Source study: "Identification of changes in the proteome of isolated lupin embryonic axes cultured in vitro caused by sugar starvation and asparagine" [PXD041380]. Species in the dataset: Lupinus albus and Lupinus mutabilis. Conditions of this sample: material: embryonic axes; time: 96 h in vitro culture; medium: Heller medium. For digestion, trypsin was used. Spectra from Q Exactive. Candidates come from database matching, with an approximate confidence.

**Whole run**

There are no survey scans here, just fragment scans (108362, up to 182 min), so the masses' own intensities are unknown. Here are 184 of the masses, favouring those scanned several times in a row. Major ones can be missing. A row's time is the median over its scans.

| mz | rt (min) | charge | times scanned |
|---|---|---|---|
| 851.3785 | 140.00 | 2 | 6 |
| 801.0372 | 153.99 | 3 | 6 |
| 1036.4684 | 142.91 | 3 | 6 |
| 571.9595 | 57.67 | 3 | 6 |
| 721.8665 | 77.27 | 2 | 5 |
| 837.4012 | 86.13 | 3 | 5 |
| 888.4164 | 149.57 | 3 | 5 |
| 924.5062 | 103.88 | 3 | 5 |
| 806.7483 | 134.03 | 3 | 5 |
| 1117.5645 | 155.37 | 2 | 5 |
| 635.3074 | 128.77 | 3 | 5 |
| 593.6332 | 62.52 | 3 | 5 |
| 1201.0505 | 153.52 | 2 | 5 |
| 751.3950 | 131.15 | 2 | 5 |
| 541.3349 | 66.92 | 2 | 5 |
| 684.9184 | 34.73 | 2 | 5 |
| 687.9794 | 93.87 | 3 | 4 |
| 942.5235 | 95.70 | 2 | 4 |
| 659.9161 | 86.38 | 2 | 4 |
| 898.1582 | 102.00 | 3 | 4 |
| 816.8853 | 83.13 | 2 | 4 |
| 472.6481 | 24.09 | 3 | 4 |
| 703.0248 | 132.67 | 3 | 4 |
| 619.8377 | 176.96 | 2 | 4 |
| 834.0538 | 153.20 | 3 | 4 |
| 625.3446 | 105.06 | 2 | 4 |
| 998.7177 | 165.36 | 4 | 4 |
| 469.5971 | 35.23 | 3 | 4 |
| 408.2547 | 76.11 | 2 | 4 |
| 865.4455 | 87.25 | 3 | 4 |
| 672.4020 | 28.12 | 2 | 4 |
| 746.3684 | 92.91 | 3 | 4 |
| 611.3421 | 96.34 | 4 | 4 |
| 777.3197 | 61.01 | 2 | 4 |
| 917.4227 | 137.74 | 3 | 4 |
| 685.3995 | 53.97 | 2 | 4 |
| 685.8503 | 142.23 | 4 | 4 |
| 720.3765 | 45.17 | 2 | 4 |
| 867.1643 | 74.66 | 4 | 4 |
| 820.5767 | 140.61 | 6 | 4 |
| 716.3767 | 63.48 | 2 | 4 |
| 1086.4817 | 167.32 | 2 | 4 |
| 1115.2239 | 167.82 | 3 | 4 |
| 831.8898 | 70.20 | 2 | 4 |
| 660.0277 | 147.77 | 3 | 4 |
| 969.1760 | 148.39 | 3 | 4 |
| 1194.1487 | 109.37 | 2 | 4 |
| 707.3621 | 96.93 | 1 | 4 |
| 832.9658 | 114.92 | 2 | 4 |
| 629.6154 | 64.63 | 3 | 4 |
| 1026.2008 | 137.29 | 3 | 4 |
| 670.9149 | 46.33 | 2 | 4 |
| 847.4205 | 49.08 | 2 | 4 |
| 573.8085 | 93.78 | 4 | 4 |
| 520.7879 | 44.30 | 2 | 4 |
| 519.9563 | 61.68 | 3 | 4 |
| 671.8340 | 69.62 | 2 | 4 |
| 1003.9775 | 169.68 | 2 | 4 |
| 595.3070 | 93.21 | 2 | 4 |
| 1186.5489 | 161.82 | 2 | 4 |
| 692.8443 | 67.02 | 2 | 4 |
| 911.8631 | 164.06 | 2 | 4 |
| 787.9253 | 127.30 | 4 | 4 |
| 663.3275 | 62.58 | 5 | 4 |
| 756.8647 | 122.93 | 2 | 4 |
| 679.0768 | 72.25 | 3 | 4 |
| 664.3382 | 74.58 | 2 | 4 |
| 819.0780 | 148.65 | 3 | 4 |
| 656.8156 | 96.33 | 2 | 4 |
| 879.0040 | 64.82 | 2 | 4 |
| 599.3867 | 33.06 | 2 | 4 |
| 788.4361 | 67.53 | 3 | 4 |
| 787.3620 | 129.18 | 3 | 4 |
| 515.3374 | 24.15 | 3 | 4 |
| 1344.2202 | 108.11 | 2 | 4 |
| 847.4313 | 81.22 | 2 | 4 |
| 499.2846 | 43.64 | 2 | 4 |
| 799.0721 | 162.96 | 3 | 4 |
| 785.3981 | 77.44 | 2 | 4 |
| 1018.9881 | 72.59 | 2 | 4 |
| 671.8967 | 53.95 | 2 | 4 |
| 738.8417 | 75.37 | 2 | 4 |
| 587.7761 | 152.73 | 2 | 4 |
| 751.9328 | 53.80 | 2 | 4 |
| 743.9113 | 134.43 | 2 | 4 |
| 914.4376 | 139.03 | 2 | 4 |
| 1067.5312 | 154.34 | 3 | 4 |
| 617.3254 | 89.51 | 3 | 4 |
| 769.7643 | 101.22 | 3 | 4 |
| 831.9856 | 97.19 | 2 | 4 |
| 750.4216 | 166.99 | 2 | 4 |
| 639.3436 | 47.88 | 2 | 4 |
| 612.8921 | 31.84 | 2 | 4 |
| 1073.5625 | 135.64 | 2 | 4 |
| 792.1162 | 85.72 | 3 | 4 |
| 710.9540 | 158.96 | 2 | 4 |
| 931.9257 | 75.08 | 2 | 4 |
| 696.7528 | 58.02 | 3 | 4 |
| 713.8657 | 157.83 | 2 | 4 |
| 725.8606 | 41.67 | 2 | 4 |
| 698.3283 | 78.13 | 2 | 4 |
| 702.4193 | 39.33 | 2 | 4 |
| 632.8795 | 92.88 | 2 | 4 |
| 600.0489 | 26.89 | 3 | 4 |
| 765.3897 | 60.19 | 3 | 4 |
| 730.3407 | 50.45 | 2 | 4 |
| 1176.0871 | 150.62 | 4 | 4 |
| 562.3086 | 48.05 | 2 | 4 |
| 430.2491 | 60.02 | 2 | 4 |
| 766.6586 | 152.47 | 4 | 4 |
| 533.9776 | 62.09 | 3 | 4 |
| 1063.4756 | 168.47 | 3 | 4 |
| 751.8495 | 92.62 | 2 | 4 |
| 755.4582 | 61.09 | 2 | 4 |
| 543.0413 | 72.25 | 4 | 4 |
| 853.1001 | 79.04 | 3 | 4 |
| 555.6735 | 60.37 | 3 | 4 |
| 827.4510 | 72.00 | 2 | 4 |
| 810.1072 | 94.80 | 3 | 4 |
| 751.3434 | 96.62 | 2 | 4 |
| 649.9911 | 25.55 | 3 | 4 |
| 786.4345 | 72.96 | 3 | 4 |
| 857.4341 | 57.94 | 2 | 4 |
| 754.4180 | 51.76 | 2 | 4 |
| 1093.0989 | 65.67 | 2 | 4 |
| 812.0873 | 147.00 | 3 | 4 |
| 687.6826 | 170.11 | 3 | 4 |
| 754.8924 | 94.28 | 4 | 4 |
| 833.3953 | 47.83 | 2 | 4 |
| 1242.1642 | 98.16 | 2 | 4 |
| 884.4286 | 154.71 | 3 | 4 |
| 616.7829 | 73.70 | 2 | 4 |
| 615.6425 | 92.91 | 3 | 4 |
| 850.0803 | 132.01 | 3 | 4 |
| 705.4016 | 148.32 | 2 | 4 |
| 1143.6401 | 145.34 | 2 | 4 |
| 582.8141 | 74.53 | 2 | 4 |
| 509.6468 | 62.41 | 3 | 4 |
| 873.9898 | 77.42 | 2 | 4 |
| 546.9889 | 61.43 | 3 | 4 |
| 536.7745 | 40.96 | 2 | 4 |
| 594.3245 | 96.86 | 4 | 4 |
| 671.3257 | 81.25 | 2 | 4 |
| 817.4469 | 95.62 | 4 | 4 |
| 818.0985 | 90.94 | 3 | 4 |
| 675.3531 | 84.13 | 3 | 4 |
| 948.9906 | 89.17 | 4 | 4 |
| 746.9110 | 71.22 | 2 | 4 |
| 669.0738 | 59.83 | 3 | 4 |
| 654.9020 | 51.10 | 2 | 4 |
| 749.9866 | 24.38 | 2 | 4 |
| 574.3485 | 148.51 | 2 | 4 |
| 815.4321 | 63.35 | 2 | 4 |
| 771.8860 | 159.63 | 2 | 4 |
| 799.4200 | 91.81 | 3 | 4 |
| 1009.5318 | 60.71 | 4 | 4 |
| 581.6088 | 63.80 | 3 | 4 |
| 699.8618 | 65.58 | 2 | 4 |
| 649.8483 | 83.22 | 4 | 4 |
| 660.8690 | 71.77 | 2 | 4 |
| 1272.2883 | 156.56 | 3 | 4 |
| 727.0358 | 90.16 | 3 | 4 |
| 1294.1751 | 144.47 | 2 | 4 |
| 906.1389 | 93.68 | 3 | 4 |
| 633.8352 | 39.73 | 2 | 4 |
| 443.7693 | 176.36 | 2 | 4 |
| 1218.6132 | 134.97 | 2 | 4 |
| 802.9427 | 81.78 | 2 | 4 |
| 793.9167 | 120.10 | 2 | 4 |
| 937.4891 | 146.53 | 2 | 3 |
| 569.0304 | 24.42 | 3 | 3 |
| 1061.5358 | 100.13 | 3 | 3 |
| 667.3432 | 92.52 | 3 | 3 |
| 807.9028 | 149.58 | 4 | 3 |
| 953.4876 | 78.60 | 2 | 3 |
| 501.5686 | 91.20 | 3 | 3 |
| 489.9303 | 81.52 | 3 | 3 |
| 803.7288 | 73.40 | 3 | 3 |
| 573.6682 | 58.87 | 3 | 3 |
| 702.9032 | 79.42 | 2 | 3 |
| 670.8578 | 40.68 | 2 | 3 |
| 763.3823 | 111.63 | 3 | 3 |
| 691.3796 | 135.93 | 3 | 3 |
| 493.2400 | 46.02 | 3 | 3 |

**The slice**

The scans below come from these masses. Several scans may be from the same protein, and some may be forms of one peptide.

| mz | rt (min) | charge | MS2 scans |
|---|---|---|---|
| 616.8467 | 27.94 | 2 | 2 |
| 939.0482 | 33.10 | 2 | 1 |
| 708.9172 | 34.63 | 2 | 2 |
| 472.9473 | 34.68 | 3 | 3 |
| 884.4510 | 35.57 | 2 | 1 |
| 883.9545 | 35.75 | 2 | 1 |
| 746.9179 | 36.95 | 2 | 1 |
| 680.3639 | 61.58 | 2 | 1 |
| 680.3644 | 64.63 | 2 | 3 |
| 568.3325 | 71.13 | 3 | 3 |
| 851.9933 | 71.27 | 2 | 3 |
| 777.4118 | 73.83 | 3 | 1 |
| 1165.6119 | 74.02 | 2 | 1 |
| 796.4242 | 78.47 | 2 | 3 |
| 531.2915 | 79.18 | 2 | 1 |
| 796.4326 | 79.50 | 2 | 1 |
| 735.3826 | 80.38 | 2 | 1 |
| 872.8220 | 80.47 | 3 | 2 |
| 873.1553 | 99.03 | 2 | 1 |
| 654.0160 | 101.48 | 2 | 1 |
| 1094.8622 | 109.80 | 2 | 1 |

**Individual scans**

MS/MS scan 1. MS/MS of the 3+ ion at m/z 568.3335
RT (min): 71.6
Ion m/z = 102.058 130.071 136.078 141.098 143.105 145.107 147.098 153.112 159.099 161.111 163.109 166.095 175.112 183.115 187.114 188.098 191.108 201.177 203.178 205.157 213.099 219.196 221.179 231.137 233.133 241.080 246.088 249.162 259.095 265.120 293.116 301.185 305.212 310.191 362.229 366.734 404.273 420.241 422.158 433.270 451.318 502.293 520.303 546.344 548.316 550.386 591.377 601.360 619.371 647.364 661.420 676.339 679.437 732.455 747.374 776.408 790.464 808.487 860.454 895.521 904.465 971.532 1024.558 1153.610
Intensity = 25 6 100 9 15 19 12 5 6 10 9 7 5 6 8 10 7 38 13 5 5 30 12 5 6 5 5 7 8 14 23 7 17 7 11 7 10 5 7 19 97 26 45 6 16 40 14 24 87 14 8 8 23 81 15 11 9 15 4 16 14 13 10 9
Peptide candidates:
#1 (+304.21)-GASVIYEEVK(+304.21), probability 99%
Peak identities: 136.078 Y immonium, 451.318 y1, 619.371 b4, 732.455 b5, 520.303 b3, 550.386 y2, 502.293 b3-H2O, 601.360 b4-H2O, 679.437 y3, 433.270 b2, 305.212 whole tag, 895.521 b6, 591.377 a4, 971.532 y5, 362.229 b1, 1024.558 b7, 790.464 y4-H2O, 1153.610 b8, 661.420 y3-H2O, 422.158 internal-YEE

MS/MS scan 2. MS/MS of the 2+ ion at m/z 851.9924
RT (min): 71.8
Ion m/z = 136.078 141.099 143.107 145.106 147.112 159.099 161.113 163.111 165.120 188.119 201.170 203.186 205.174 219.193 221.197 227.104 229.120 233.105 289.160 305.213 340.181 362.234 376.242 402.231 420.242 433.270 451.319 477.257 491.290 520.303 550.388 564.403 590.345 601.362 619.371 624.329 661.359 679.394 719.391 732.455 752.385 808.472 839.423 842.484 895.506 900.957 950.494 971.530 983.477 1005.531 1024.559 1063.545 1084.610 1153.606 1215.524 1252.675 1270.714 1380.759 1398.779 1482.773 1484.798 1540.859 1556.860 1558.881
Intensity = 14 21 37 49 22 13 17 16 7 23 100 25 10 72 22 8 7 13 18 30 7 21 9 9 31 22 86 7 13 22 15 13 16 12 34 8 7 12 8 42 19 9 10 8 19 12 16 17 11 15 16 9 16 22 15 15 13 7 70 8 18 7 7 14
Same neutral mass as scan 1, in a different charge state and at about the same time. Shared peaks include scan 1's b4, b5, b6, b7, b8, y1, y2 and y5.
Peptide candidates:
#1 (+304.21)-GASVIYEEVK(+304.21), probability 99%
Peak identities: 451.319 y1, 732.455 b5, 619.371 b4, 305.213 whole tag, 520.303 b3, 433.270 b2, 1153.606 b8, 362.234 b1, 895.506 b6, 971.530 y5, 1024.559 b7, 1084.610 y6, 1252.675 b9, 550.388 y2, 136.078 Y immonium, 1270.714 y8, 601.362 b4-H2O, 808.472 y4

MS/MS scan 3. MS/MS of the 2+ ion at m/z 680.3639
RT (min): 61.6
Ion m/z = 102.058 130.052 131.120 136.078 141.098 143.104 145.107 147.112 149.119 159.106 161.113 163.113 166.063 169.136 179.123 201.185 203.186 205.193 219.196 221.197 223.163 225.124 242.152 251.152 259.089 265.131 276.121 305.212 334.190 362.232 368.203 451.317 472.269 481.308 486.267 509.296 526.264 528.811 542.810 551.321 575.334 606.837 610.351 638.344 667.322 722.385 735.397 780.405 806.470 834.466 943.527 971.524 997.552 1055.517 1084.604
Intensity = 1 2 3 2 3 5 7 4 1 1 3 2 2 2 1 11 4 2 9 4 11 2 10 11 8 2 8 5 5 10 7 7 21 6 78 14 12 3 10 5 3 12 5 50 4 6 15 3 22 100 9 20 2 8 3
Peptide candidates:
#1 (+304.21)-GFEPVHIQE, probability 99%
Peak identities: 834.466 b5, 486.267 b6 2+, 638.344 b3, 806.470 a5, 971.524 b6, 735.397 b4, 509.296 b2, 526.264 y4, 606.837 b8 2+, 251.152 internal-HI, 242.152 internal-IQ, 362.232 b1, 542.810 b7 2+, 943.527 a6, 276.121 y2, 259.089 y2-NH3, 722.385 y6, 481.308 a2, 610.351 a3, 305.212 whole tag, 334.190 internal-PVH, 1084.604 b7, 575.334 internal-PVHIQ, 130.052 y1-H2O

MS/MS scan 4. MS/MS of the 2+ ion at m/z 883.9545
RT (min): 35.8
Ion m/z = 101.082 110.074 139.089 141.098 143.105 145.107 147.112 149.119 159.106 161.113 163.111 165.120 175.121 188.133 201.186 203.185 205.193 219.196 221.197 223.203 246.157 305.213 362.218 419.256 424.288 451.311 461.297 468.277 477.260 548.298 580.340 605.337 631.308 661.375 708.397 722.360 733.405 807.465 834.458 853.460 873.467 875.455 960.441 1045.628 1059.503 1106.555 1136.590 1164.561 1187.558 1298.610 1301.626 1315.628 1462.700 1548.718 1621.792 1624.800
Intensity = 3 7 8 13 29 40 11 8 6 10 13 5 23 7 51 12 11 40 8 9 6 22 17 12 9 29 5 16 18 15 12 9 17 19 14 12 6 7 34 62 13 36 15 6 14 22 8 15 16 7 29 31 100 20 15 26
Peptide candidates:
#1 (+304.21)-FQQVNSQPTEER, probability 99%
Peak identities: 875.455 parent-NH3 2+, 1315.628 y11, 175.121 y1, 305.213 whole tag, 631.308 y5, 1187.558 y10, 960.441 y8, 708.397 b3, 1059.503 y9, 580.340 b2, 424.288 a1, 1136.590 b7, 1298.610 y11-NH3, 807.465 b4

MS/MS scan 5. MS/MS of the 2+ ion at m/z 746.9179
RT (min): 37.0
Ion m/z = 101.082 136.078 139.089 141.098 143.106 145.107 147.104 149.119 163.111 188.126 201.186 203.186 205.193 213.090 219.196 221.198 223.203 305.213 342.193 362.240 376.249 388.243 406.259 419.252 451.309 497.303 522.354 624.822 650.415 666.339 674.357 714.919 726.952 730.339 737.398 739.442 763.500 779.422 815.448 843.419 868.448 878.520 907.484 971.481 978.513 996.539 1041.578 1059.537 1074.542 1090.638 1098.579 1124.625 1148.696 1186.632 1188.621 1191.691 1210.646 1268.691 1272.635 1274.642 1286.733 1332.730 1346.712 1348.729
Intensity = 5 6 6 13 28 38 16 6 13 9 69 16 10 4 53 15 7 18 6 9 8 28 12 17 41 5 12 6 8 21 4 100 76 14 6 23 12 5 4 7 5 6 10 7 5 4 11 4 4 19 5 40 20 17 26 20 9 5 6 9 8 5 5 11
Peptide candidates:
#1 (+304.21)-M(+15.99)YDIQAK(+304.21), probability 90%
Peak identities: 714.919 parent-CH4SO 2+, 666.339 b3-CH4SO, 305.213 whole tag, 730.339 b3, 763.500 y4, 522.354 y2, 1041.578 y6, 907.484 b5-CH4SO, 650.415 y3, 971.481 b5, 843.419 b4, 878.520 y5, 136.078 Y immonium, 978.513 b6-CH4SO, 779.422 b4-CH4SO

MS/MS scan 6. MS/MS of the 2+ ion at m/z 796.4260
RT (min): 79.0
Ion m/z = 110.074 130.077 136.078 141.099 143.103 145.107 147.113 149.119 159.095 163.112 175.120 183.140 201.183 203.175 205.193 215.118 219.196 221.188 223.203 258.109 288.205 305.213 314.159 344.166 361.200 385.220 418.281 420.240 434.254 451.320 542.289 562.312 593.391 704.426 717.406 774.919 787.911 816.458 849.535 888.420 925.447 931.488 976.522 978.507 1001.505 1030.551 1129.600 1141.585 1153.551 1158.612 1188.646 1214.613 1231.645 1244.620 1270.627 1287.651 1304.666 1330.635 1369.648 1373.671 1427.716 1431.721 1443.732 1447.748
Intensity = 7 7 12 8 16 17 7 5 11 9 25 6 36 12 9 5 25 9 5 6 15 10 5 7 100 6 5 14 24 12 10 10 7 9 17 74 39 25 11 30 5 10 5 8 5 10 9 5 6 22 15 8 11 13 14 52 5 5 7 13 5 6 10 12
Peptide candidates:
#1 (+304.21)-EQVDSLAQELR, probability 90%
Peak identities: 1287.651 b9-NH3, 787.911 parent-NH3 2+, 816.458 y7, 175.120 y1, 434.254 b1, 1158.612 y10, 288.205 y2, 931.488 y8, 305.213 whole tag, 1030.551 y9, 562.312 b2, 1304.666 b9, 976.522 b6, 1141.585 y10-NH3

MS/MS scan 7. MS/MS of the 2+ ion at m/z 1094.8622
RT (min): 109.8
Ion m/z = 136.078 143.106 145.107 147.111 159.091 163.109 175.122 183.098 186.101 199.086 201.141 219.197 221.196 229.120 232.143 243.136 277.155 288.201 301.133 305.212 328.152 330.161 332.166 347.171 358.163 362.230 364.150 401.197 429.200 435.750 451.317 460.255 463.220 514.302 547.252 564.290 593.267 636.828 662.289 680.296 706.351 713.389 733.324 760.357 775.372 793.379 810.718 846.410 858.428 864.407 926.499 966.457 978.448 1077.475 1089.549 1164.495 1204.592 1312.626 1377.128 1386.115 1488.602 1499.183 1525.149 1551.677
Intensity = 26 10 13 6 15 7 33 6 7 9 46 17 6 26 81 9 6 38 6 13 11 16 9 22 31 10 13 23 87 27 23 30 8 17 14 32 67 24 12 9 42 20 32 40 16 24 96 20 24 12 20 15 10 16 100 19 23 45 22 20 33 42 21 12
Peptide candidates: unknown

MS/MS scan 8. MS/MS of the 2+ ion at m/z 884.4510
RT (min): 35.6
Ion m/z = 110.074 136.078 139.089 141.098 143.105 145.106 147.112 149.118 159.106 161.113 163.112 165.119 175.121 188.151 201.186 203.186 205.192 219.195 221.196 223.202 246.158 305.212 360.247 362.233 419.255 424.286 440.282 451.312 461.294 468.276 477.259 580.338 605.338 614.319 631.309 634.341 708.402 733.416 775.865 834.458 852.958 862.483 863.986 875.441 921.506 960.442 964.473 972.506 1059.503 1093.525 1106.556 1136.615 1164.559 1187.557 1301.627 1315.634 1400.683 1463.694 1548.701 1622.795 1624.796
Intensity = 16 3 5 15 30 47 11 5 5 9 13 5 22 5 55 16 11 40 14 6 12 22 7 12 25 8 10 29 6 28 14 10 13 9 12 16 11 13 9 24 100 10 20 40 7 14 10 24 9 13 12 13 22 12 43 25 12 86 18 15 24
Peptide candidates:
#1 (+304.21)-FQQVNSQPTEER with an M+1 precursor, probability 85%
Peak identities: 875.441 parent-NH3 2+, 1315.634 y11, 305.212 whole tag, 175.121 y1, 960.442 y8, 1136.615 b7, 1187.557 y10, 631.309 y5, 708.402 b3, 580.338 b2, 1059.503 y9, 424.286 a1, 921.506 b5

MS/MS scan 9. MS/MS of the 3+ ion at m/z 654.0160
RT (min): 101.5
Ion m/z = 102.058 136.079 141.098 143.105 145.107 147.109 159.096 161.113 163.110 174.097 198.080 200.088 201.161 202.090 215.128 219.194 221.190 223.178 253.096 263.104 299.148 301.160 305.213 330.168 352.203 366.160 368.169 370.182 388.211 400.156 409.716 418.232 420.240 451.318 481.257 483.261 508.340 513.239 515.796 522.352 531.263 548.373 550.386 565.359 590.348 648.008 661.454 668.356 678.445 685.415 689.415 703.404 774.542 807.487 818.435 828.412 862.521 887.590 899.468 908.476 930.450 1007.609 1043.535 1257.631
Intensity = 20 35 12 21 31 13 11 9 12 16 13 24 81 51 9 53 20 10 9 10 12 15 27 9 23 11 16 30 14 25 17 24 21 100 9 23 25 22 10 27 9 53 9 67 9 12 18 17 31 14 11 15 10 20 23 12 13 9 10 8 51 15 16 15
Peptide candidates:
#1 (+304.21)-DTFFDLVDHDK(+304.21), probability 99%
Peak identities: 451.318 y1, 930.450 b5, 305.213 whole tag, 818.435 y4, 352.203 y3 2+, 420.240 b1, 668.356 b3, 409.716 y4 2+, 1043.535 b6, 703.404 y3, 1257.631 b8, 648.008 parent-H2O 3+, 515.796 y6 2+

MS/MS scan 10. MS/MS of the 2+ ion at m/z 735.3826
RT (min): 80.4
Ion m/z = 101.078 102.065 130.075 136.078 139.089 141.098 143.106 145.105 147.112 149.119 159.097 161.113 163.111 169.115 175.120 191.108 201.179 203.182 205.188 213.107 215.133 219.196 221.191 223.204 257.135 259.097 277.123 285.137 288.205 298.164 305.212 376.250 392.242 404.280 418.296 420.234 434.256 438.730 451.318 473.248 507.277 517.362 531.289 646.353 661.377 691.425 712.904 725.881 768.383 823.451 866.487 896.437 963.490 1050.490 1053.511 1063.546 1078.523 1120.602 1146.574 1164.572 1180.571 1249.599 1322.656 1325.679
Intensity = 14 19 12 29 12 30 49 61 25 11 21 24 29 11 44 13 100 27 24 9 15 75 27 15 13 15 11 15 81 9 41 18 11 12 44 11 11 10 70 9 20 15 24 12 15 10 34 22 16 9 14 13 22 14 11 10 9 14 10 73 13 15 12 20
Peptide candidates:
#1 (+304.21)-SDFNIGDELR, probability 90%
Peak identities: 288.205 y2, 175.120 y1, 305.212 whole tag, 963.490 y8, 507.277 b2, 768.383 b4, 392.242 b1, 1053.511 b7, 1078.523 y9, 473.248 y8-H2O 2+

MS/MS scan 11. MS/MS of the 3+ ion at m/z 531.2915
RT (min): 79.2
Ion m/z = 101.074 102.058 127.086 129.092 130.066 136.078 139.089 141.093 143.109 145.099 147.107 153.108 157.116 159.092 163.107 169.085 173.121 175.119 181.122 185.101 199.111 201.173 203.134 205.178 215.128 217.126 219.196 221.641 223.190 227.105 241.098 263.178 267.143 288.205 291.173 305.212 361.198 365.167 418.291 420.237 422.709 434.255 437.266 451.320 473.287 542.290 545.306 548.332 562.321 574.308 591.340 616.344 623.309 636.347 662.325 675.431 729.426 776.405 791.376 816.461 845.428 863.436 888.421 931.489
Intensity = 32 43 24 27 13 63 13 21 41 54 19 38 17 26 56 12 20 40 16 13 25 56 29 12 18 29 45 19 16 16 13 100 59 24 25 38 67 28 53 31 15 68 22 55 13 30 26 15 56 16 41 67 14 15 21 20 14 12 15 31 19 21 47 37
Same neutral mass as scan 6, in a different charge state and at about the same time. Recurring here: that scan's b1, b2, y1, y2, y7 and y8.
Peptide candidates:
#1 (+304.21)-EQVDSLAQELR, probability 99%
Peak identities: 434.255 b1, 616.344 y5, 562.321 b2, 175.119 y1, 305.212 whole tag, 931.489 y8, 816.461 y7, 545.306 y4, 288.205 y2, 863.436 b5, 845.428 b5-H2O, 729.426 y6, 776.405 b4

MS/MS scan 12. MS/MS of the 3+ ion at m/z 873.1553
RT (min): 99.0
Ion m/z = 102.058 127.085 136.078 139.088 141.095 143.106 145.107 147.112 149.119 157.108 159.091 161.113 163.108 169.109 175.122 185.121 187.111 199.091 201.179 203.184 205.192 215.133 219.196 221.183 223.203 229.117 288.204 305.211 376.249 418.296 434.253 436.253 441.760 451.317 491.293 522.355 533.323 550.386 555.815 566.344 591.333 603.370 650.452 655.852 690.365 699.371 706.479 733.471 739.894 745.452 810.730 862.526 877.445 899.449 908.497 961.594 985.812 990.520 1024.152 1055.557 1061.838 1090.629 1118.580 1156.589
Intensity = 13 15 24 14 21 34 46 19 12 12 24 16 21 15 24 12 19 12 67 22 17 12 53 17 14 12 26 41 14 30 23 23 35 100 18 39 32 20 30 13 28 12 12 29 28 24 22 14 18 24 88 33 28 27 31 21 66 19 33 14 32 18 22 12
Peptide candidates:
#1 (+304.21)-AINAAHVEAESVEN(+0.98)GIGVVK(+304.21) with an M+1 precursor, probability 90%
Peak identities: 451.317 y1, 305.211 whole tag, 441.760 b6 2+, 555.815 b8 2+, 655.852 b10 2+, 690.365 b11-H2O 2+, 591.333 b9 2+, 899.449 b15 2+, 699.371 b11 2+, 745.452 b5, 706.479 y4, 550.386 y2, 491.293 b7 2+, 739.894 b12-H2O 2+, 1055.557 y18-H2O 2+, 376.249 b1

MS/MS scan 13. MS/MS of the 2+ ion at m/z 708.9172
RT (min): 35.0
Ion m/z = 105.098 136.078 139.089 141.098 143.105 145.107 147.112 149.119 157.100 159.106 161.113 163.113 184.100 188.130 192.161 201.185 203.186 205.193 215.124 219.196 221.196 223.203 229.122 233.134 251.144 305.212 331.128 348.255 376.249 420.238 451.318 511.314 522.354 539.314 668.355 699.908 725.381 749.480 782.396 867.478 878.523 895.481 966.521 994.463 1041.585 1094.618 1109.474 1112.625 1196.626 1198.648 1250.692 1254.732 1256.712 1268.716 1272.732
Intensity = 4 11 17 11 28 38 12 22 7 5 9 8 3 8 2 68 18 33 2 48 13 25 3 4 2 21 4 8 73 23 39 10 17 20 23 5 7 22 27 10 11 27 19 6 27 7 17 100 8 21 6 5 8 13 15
Peptide candidates:
#1 (+304.21)-AYEGGIAK(+304.21), probability 99%
Peak identities: 376.249 b1, 451.318 y1, 782.396 b5, 895.481 b6, 1041.585 y7, 668.355 b3, 749.480 y5, 305.212 whole tag, 539.314 b2, 966.521 b7, 522.354 y2, 878.523 y6, 511.314 a2, 348.255 a1, 725.381 b4, 699.908 parent-H2O 2+

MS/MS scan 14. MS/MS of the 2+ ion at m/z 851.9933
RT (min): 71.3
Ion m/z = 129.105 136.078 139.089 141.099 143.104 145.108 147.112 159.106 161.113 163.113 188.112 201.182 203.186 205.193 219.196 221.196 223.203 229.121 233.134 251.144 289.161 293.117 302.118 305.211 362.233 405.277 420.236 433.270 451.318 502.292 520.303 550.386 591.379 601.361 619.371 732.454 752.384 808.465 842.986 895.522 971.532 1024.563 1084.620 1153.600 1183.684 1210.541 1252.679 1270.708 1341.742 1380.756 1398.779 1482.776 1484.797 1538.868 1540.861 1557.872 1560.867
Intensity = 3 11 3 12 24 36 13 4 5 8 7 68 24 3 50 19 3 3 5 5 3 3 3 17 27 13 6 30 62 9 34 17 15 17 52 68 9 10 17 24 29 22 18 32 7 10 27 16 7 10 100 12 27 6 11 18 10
Same precursor as scan 2. Recurring here: scan 2's b8, b9, y1, y2, y4, y5, y6 and y8.
Peptide candidates:
#1 (+304.21)-GASVIYEEVK(+304.21), probability 99%
Peak identities: 732.454 b5, 451.318 y1, 619.371 b4, 520.303 b3, 1153.600 b8, 433.270 b2, 971.532 y5, 1252.679 b9, 362.233 b1, 895.522 b6, 1024.563 b7, 1084.620 y6, 601.361 b4-H2O, 305.211 whole tag, 842.986 parent-H2O 2+, 550.386 y2, 1270.708 y8, 591.379 a4, 405.277 a2, 136.078 Y immonium, 808.465 y4, 502.292 b3-H2O, 1341.742 y9, 1183.684 y7

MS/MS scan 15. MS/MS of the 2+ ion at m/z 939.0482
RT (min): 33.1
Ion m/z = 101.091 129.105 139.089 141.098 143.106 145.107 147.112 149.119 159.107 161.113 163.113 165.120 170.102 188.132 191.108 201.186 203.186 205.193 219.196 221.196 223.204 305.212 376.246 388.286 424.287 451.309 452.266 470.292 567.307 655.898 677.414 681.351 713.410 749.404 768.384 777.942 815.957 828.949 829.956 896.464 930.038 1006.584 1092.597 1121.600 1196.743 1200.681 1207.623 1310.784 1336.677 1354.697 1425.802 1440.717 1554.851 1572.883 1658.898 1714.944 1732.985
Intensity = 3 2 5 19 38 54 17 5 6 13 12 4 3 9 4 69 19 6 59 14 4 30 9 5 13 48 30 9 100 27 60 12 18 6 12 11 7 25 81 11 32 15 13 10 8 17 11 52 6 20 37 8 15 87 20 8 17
Peptide candidates:
#1 (+304.21)-FN(+0.98)NSK(+304.21)PEK(+304.21), probability 98%
Peak identities: 567.307 b2, 677.414 y3, 1310.784 y6, 1425.802 y7, 930.038 parent-H2O 2+, 305.212 whole tag, 655.898 y6 2+, 713.410 y7 2+, 1200.681 b5, 424.287 a1, 681.351 b3, 768.384 b4, 1196.743 y5, 749.404 internal-N(+0.98)NSK(+304.21)

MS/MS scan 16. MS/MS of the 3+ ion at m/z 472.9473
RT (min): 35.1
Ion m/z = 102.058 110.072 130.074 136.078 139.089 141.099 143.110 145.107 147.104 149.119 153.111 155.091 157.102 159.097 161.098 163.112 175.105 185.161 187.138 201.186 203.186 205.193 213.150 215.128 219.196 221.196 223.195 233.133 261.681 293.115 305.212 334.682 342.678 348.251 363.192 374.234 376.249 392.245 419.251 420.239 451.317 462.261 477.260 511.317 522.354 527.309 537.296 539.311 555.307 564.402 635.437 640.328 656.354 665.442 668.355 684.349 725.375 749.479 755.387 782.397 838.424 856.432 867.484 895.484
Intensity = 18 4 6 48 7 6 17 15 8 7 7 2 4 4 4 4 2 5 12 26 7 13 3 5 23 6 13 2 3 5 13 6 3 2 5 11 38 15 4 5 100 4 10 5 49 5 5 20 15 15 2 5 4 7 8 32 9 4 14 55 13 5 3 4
Same neutral mass as scan 13, in a different charge state and at about the same time. Shared peaks include scan 13's b2, b3, b4, b5, b6, y1, y2 and y5.
Peptide candidates:
#1 (+304.21)-AYEGGIAK(+304.21), probability 99%
Peak identities: 451.317 y1, 782.397 b5, 522.354 y2, 376.249 b1, 539.311 b2, 305.212 whole tag, 725.375 b4, 668.355 b3, 293.115 internal-YE, 511.317 a2, 749.479 y5, 895.484 b6, 261.681 y2 2+, 867.484 a6, 348.251 a1, 635.437 y3

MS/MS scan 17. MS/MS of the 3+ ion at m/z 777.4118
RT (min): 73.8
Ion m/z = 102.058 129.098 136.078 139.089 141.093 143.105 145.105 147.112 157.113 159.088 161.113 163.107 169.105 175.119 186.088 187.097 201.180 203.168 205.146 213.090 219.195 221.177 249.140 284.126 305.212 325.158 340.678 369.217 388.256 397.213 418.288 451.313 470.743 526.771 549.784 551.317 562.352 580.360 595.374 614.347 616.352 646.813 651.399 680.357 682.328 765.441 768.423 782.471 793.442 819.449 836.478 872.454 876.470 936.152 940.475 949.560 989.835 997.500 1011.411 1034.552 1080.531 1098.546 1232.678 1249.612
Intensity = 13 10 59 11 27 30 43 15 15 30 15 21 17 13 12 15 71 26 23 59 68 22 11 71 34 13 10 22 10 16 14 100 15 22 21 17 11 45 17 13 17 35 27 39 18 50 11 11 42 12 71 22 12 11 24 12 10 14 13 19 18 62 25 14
Peptide candidates:
#1 (+304.21)-M(+15.99)VELM(+15.99)GTPDAIANAEK(+304.21), probability 99%
Peak identities: 284.126 internal-PDA, 836.478 y5, 1098.546 b7, 765.441 y4, 580.360 y2, 793.442 b4, 680.357 b3, 305.212 whole tag, 651.399 y3, 1232.678 y9, 940.475 b5, 1034.552 b7-CH4SO, 1080.531 b7-H2O, 551.317 b2, 997.500 b6, 819.449 y5-NH3, 949.560 y6, 562.352 y2-H2O

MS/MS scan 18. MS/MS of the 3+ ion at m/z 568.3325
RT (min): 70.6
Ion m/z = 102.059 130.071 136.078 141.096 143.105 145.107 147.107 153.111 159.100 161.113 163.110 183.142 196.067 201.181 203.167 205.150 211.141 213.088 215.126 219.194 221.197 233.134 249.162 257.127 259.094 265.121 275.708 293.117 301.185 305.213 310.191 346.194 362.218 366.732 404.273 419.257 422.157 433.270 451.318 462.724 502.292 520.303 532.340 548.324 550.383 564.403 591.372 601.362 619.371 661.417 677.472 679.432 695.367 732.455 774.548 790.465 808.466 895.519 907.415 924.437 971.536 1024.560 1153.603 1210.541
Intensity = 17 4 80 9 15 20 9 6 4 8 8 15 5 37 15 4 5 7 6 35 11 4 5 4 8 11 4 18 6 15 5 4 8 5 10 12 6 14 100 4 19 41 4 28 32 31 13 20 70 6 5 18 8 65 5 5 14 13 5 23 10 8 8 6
Same precursor as scan 1. The peaks in common include scan 1's b5, b6, b7, b8, y1, y2, y3 and y5.
Peptide candidates:
#1 (+304.21)-GASVIYEEVK(+304.21), probability 99%
Peak identities: 451.318 y1, 619.371 b4, 732.455 b5, 520.303 b3, 550.383 y2, 601.362 b4-H2O, 502.292 b3-H2O, 679.432 y3, 305.213 whole tag, 433.270 b2, 808.466 y4, 591.372 a4, 895.519 b6, 971.536 y5, 1024.560 b7, 259.094 internal-EE, 1153.603 b8, 661.417 y3-H2O, 422.157 internal-YEE, 790.465 y4-H2O

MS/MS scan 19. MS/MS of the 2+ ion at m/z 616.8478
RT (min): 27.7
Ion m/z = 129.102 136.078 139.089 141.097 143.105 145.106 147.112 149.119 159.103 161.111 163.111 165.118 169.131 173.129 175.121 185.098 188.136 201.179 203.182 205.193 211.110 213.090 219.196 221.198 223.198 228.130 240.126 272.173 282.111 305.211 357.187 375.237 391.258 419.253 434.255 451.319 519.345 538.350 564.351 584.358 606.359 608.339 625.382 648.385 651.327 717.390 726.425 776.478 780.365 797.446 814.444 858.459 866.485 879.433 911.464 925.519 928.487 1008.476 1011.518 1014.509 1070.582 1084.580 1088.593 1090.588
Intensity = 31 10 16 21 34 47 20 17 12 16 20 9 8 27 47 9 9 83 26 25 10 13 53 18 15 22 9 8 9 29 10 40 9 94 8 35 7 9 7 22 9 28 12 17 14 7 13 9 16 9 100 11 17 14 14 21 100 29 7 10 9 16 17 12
Peptide candidates:
#1 (+304.21)-NPVQDTVR, probability 95%
Peak identities: 814.444 y7, 419.253 b1, 175.121 y1, 375.237 y3, 305.211 whole tag, 608.339 parent-NH3 2+, 858.459 b5, 391.258 a1, 717.390 y6

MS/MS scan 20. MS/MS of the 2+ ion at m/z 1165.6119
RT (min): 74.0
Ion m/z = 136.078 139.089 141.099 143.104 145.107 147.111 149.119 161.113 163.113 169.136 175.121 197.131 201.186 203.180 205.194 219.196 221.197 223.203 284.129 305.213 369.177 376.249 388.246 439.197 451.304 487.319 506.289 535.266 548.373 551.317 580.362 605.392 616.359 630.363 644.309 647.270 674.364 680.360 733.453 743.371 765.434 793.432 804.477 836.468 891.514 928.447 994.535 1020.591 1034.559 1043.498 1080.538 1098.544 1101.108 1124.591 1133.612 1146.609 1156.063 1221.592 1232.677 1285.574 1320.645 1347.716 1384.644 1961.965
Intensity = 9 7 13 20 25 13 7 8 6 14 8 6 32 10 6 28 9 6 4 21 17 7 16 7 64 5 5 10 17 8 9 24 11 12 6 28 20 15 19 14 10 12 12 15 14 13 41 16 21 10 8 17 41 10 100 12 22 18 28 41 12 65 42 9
The same neutral mass as scan 17, in a different charge state and at about the same time. Shared peaks include that scan's b2, b3, b4, b7, y2, y4, y5 and y9.
Peptide candidates:
#1 (+304.21)-M(+15.99)VELM(+15.99)GTPDAIANAEK(+304.21), probability 90%
Peak identities: 1133.612 parent-CH4SO 2+, 1232.677 y9, 305.213 whole tag, 1098.544 b7, 1020.591 y7, 836.468 y5, 680.360 b3, 793.432 b4, 616.359 b3-CH4SO, 765.434 y4, 580.362 y2, 1080.538 b7-H2O, 551.317 b2, 487.319 b2-CH4SO

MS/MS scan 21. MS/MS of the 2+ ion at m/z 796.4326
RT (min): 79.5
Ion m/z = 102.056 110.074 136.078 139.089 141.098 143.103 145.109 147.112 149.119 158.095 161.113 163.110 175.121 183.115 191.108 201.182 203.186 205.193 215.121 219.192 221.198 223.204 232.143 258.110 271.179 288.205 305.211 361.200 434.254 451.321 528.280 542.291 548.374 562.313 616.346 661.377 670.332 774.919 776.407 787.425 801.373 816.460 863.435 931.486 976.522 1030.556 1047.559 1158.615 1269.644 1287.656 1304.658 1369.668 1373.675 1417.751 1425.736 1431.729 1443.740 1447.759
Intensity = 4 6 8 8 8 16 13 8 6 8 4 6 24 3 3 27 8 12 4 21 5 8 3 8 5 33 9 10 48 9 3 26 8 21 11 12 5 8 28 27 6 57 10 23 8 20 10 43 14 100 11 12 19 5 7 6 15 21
Same neutral mass as scan 11, at another charge and at about the same time. Shared peaks include scan 11's b2, b4, b5, y1, y2, y5, y7 and y8.
Peptide candidates:
#1 (+304.21)-EQVDSLAQELR, probability 99%
Peak identities: 1287.656 b9-NH3, 816.460 y7, 434.254 b1, 1158.615 y10, 288.205 y2, 776.407 b4, 787.425 parent-H2O 2+, 175.121 y1, 931.486 y8, 562.313 b2, 1030.556 y9, 661.377 b3, 616.346 y5, 1304.658 b9, 1047.559 b7, 863.435 b5, 305.211 whole tag, 158.095 y1-NH3, 258.110 internal-QE, 976.522 b6, 271.179 y2-NH3, 1417.751 b10, 102.056 E immonium, 528.280 y4-NH3

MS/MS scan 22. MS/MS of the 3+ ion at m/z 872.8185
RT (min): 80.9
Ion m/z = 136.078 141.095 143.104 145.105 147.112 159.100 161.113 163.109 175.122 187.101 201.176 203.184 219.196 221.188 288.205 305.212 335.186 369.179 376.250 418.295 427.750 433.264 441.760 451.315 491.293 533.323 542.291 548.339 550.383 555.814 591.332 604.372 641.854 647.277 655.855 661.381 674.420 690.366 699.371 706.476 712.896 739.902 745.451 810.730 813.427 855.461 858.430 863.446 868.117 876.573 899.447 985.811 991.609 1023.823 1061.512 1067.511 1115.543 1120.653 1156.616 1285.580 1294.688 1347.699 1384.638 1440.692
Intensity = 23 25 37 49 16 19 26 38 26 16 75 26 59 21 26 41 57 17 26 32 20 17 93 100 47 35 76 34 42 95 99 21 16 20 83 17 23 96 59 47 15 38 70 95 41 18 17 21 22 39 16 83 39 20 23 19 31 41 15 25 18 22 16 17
Peptide candidates:
#1 (+304.21)-AINAAHVEAESVEN(+0.98)GIGVVK(+304.21), probability 99%
Peak identities: 451.315 y1, 591.332 b9 2+, 690.366 b11-H2O 2+, 555.814 b8 2+, 441.760 b6 2+, 655.855 b10 2+, 745.451 b5, 699.371 b11 2+, 491.293 b7 2+, 706.476 y4, 550.383 y2, 305.212 whole tag, 813.427 b13 2+, 1120.653 y8, 991.609 y7, 876.573 y6, 739.902 b12-H2O 2+, 376.250 b1, 674.420 b4, 899.447 b15 2+

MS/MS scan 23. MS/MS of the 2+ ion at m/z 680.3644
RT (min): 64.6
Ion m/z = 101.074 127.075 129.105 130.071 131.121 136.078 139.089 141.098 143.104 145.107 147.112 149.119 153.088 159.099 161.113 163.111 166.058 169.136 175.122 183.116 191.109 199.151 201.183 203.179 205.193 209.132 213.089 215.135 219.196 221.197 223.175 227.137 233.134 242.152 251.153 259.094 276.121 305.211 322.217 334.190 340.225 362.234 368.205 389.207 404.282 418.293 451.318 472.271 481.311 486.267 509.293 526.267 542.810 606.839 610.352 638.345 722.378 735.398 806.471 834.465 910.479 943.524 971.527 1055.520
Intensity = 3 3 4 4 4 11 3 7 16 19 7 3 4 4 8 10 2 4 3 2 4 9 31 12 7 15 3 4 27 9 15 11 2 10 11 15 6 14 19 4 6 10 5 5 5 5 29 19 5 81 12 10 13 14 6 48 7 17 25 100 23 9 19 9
Same precursor as scan 3, but 3 min later. The peaks in common include scan 3's b5, b6, b6 2+, b7 2+, b8 2+, y2, y4 and y6.
Peptide candidates:
#1 (+304.21)-GFEPVHIQE, probability 99%
Peak identities: 834.465 b5, 486.267 b6 2+, 638.345 b3, 806.471 a5, 971.527 b6, 735.398 b4, 259.094 y2-NH3, 305.211 whole tag, 606.839 b8 2+, 542.810 b7 2+, 251.153 internal-HI, 242.152 internal-IQ, 362.234 b1, 526.267 y4, 722.378 y6, 276.121 y2, 610.352 a3, 481.311 a2, 389.207 y3, 334.190 internal-PVH

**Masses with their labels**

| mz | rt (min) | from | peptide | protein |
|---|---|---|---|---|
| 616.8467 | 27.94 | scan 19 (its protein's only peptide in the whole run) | (+304.21)-NPVQDTVR | Dirigent protein (A0A6A5MDA4) (rests on one peptide) |
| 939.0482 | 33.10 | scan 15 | (+304.21)-FN(+0.98)NSK(+304.21)PEK(+304.21) | Putative D-xylose 1-dehydrogenase (NADP(+)) (A0A6A4NFP1) |
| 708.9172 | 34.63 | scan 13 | (+304.21)-AYEGGIAK(+304.21) | Citrate synthase (A0A6A4N7R9) |
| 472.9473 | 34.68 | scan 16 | (+304.21)-AYEGGIAK(+304.21) | Citrate synthase (A0A6A4N7R9) |
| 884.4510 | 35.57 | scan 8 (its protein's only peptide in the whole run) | (+304.21)-FQQVNSQPTEER with an M+1 precursor | Putative tetraspanin/Peripherin (A0A6A4NWJ0) (rests on one peptide) |
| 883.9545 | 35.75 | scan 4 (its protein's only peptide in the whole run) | (+304.21)-FQQVNSQPTEER | Putative tetraspanin/Peripherin (A0A6A4NWJ0) (rests on one peptide) |
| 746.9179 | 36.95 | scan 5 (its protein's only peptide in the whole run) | (+304.21)-M(+15.99)YDIQAK(+304.21) | 50S ribosomal protein L23, chloroplastic (A0A6A4R3E1) (rests on one peptide) |
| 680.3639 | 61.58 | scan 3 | (+304.21)-GFEPVHIQE | Putative D-xylose 1-dehydrogenase (NADP(+)) (A0A6A4NFP1) |
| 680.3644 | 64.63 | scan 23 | (+304.21)-GFEPVHIQE | Putative D-xylose 1-dehydrogenase (NADP(+)) (A0A6A4NFP1) |
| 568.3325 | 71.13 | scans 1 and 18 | (+304.21)-GASVIYEEVK(+304.21) | PFK |
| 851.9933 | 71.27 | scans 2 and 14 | (+304.21)-GASVIYEEVK(+304.21) | PFK |
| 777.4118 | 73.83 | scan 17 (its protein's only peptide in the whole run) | (+304.21)-M(+15.99)VELM(+15.99)GTPDAIANAEK(+304.21) | Putative K domain-containing protein (A0A6A4NPG7) (rests on one peptide) |
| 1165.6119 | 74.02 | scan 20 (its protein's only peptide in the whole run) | (+304.21)-M(+15.99)VELM(+15.99)GTPDAIANAEK(+304.21) | Putative K domain-containing protein (A0A6A4NPG7) (rests on one peptide) |
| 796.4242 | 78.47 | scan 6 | (+304.21)-EQVDSLAQELR | Citrate synthase (A0A6A4N7R9) |
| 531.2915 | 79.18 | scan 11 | (+304.21)-EQVDSLAQELR | Citrate synthase (A0A6A4N7R9) |
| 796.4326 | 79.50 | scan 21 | (+304.21)-EQVDSLAQELR | Citrate synthase (A0A6A4N7R9) |
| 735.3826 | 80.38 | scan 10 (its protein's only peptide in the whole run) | (+304.21)-SDFNIGDELR | Polyribonucleotide nucleotidyltransferase 2, mitochondrial (A0A6A4QGC0) (rests on one peptide) |
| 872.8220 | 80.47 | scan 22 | (+304.21)-AINAAHVEAESVEN(+0.98)GIGVVK(+304.21) | PFK |
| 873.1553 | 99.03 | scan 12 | (+304.21)-AINAAHVEAESVEN(+0.98)GIGVVK(+304.21) with an M+1 precursor | PFK |
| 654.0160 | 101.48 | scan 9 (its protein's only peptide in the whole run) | (+304.21)-DTFFDLVDHDK(+304.21) | ubiquitinyl hydrolase 1 (A0A6A4R0T3) (rests on one peptide) |
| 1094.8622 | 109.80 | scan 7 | unassigned | - |

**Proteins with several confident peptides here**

- Scans 1, 2, 12, 14, 18 and 22: 2 peptides of ATP-dependent 6-phosphofructokinase (PFK, A0A6A4NK68, Lupinus albus). These scans cover residues 197-206 and 244-263 of its 515 residues.
- Scans 3, 15 and 23: 2 peptides of Putative D-xylose 1-dehydrogenase (NADP(+)) (Lalb_Chr19g0129901, A0A6A4NFP1, Lupinus albus). These scans cover residues 323-330 and 353-361 of its 361 residues.
- Scans 6, 11, 13, 16 and 21: 2 peptides of Citrate synthase (Lalb_Chr25g0283641, A0A6A4N7R9, Lupinus albus). These scans cover residues 139-149 and 191-198 of its 472 residues.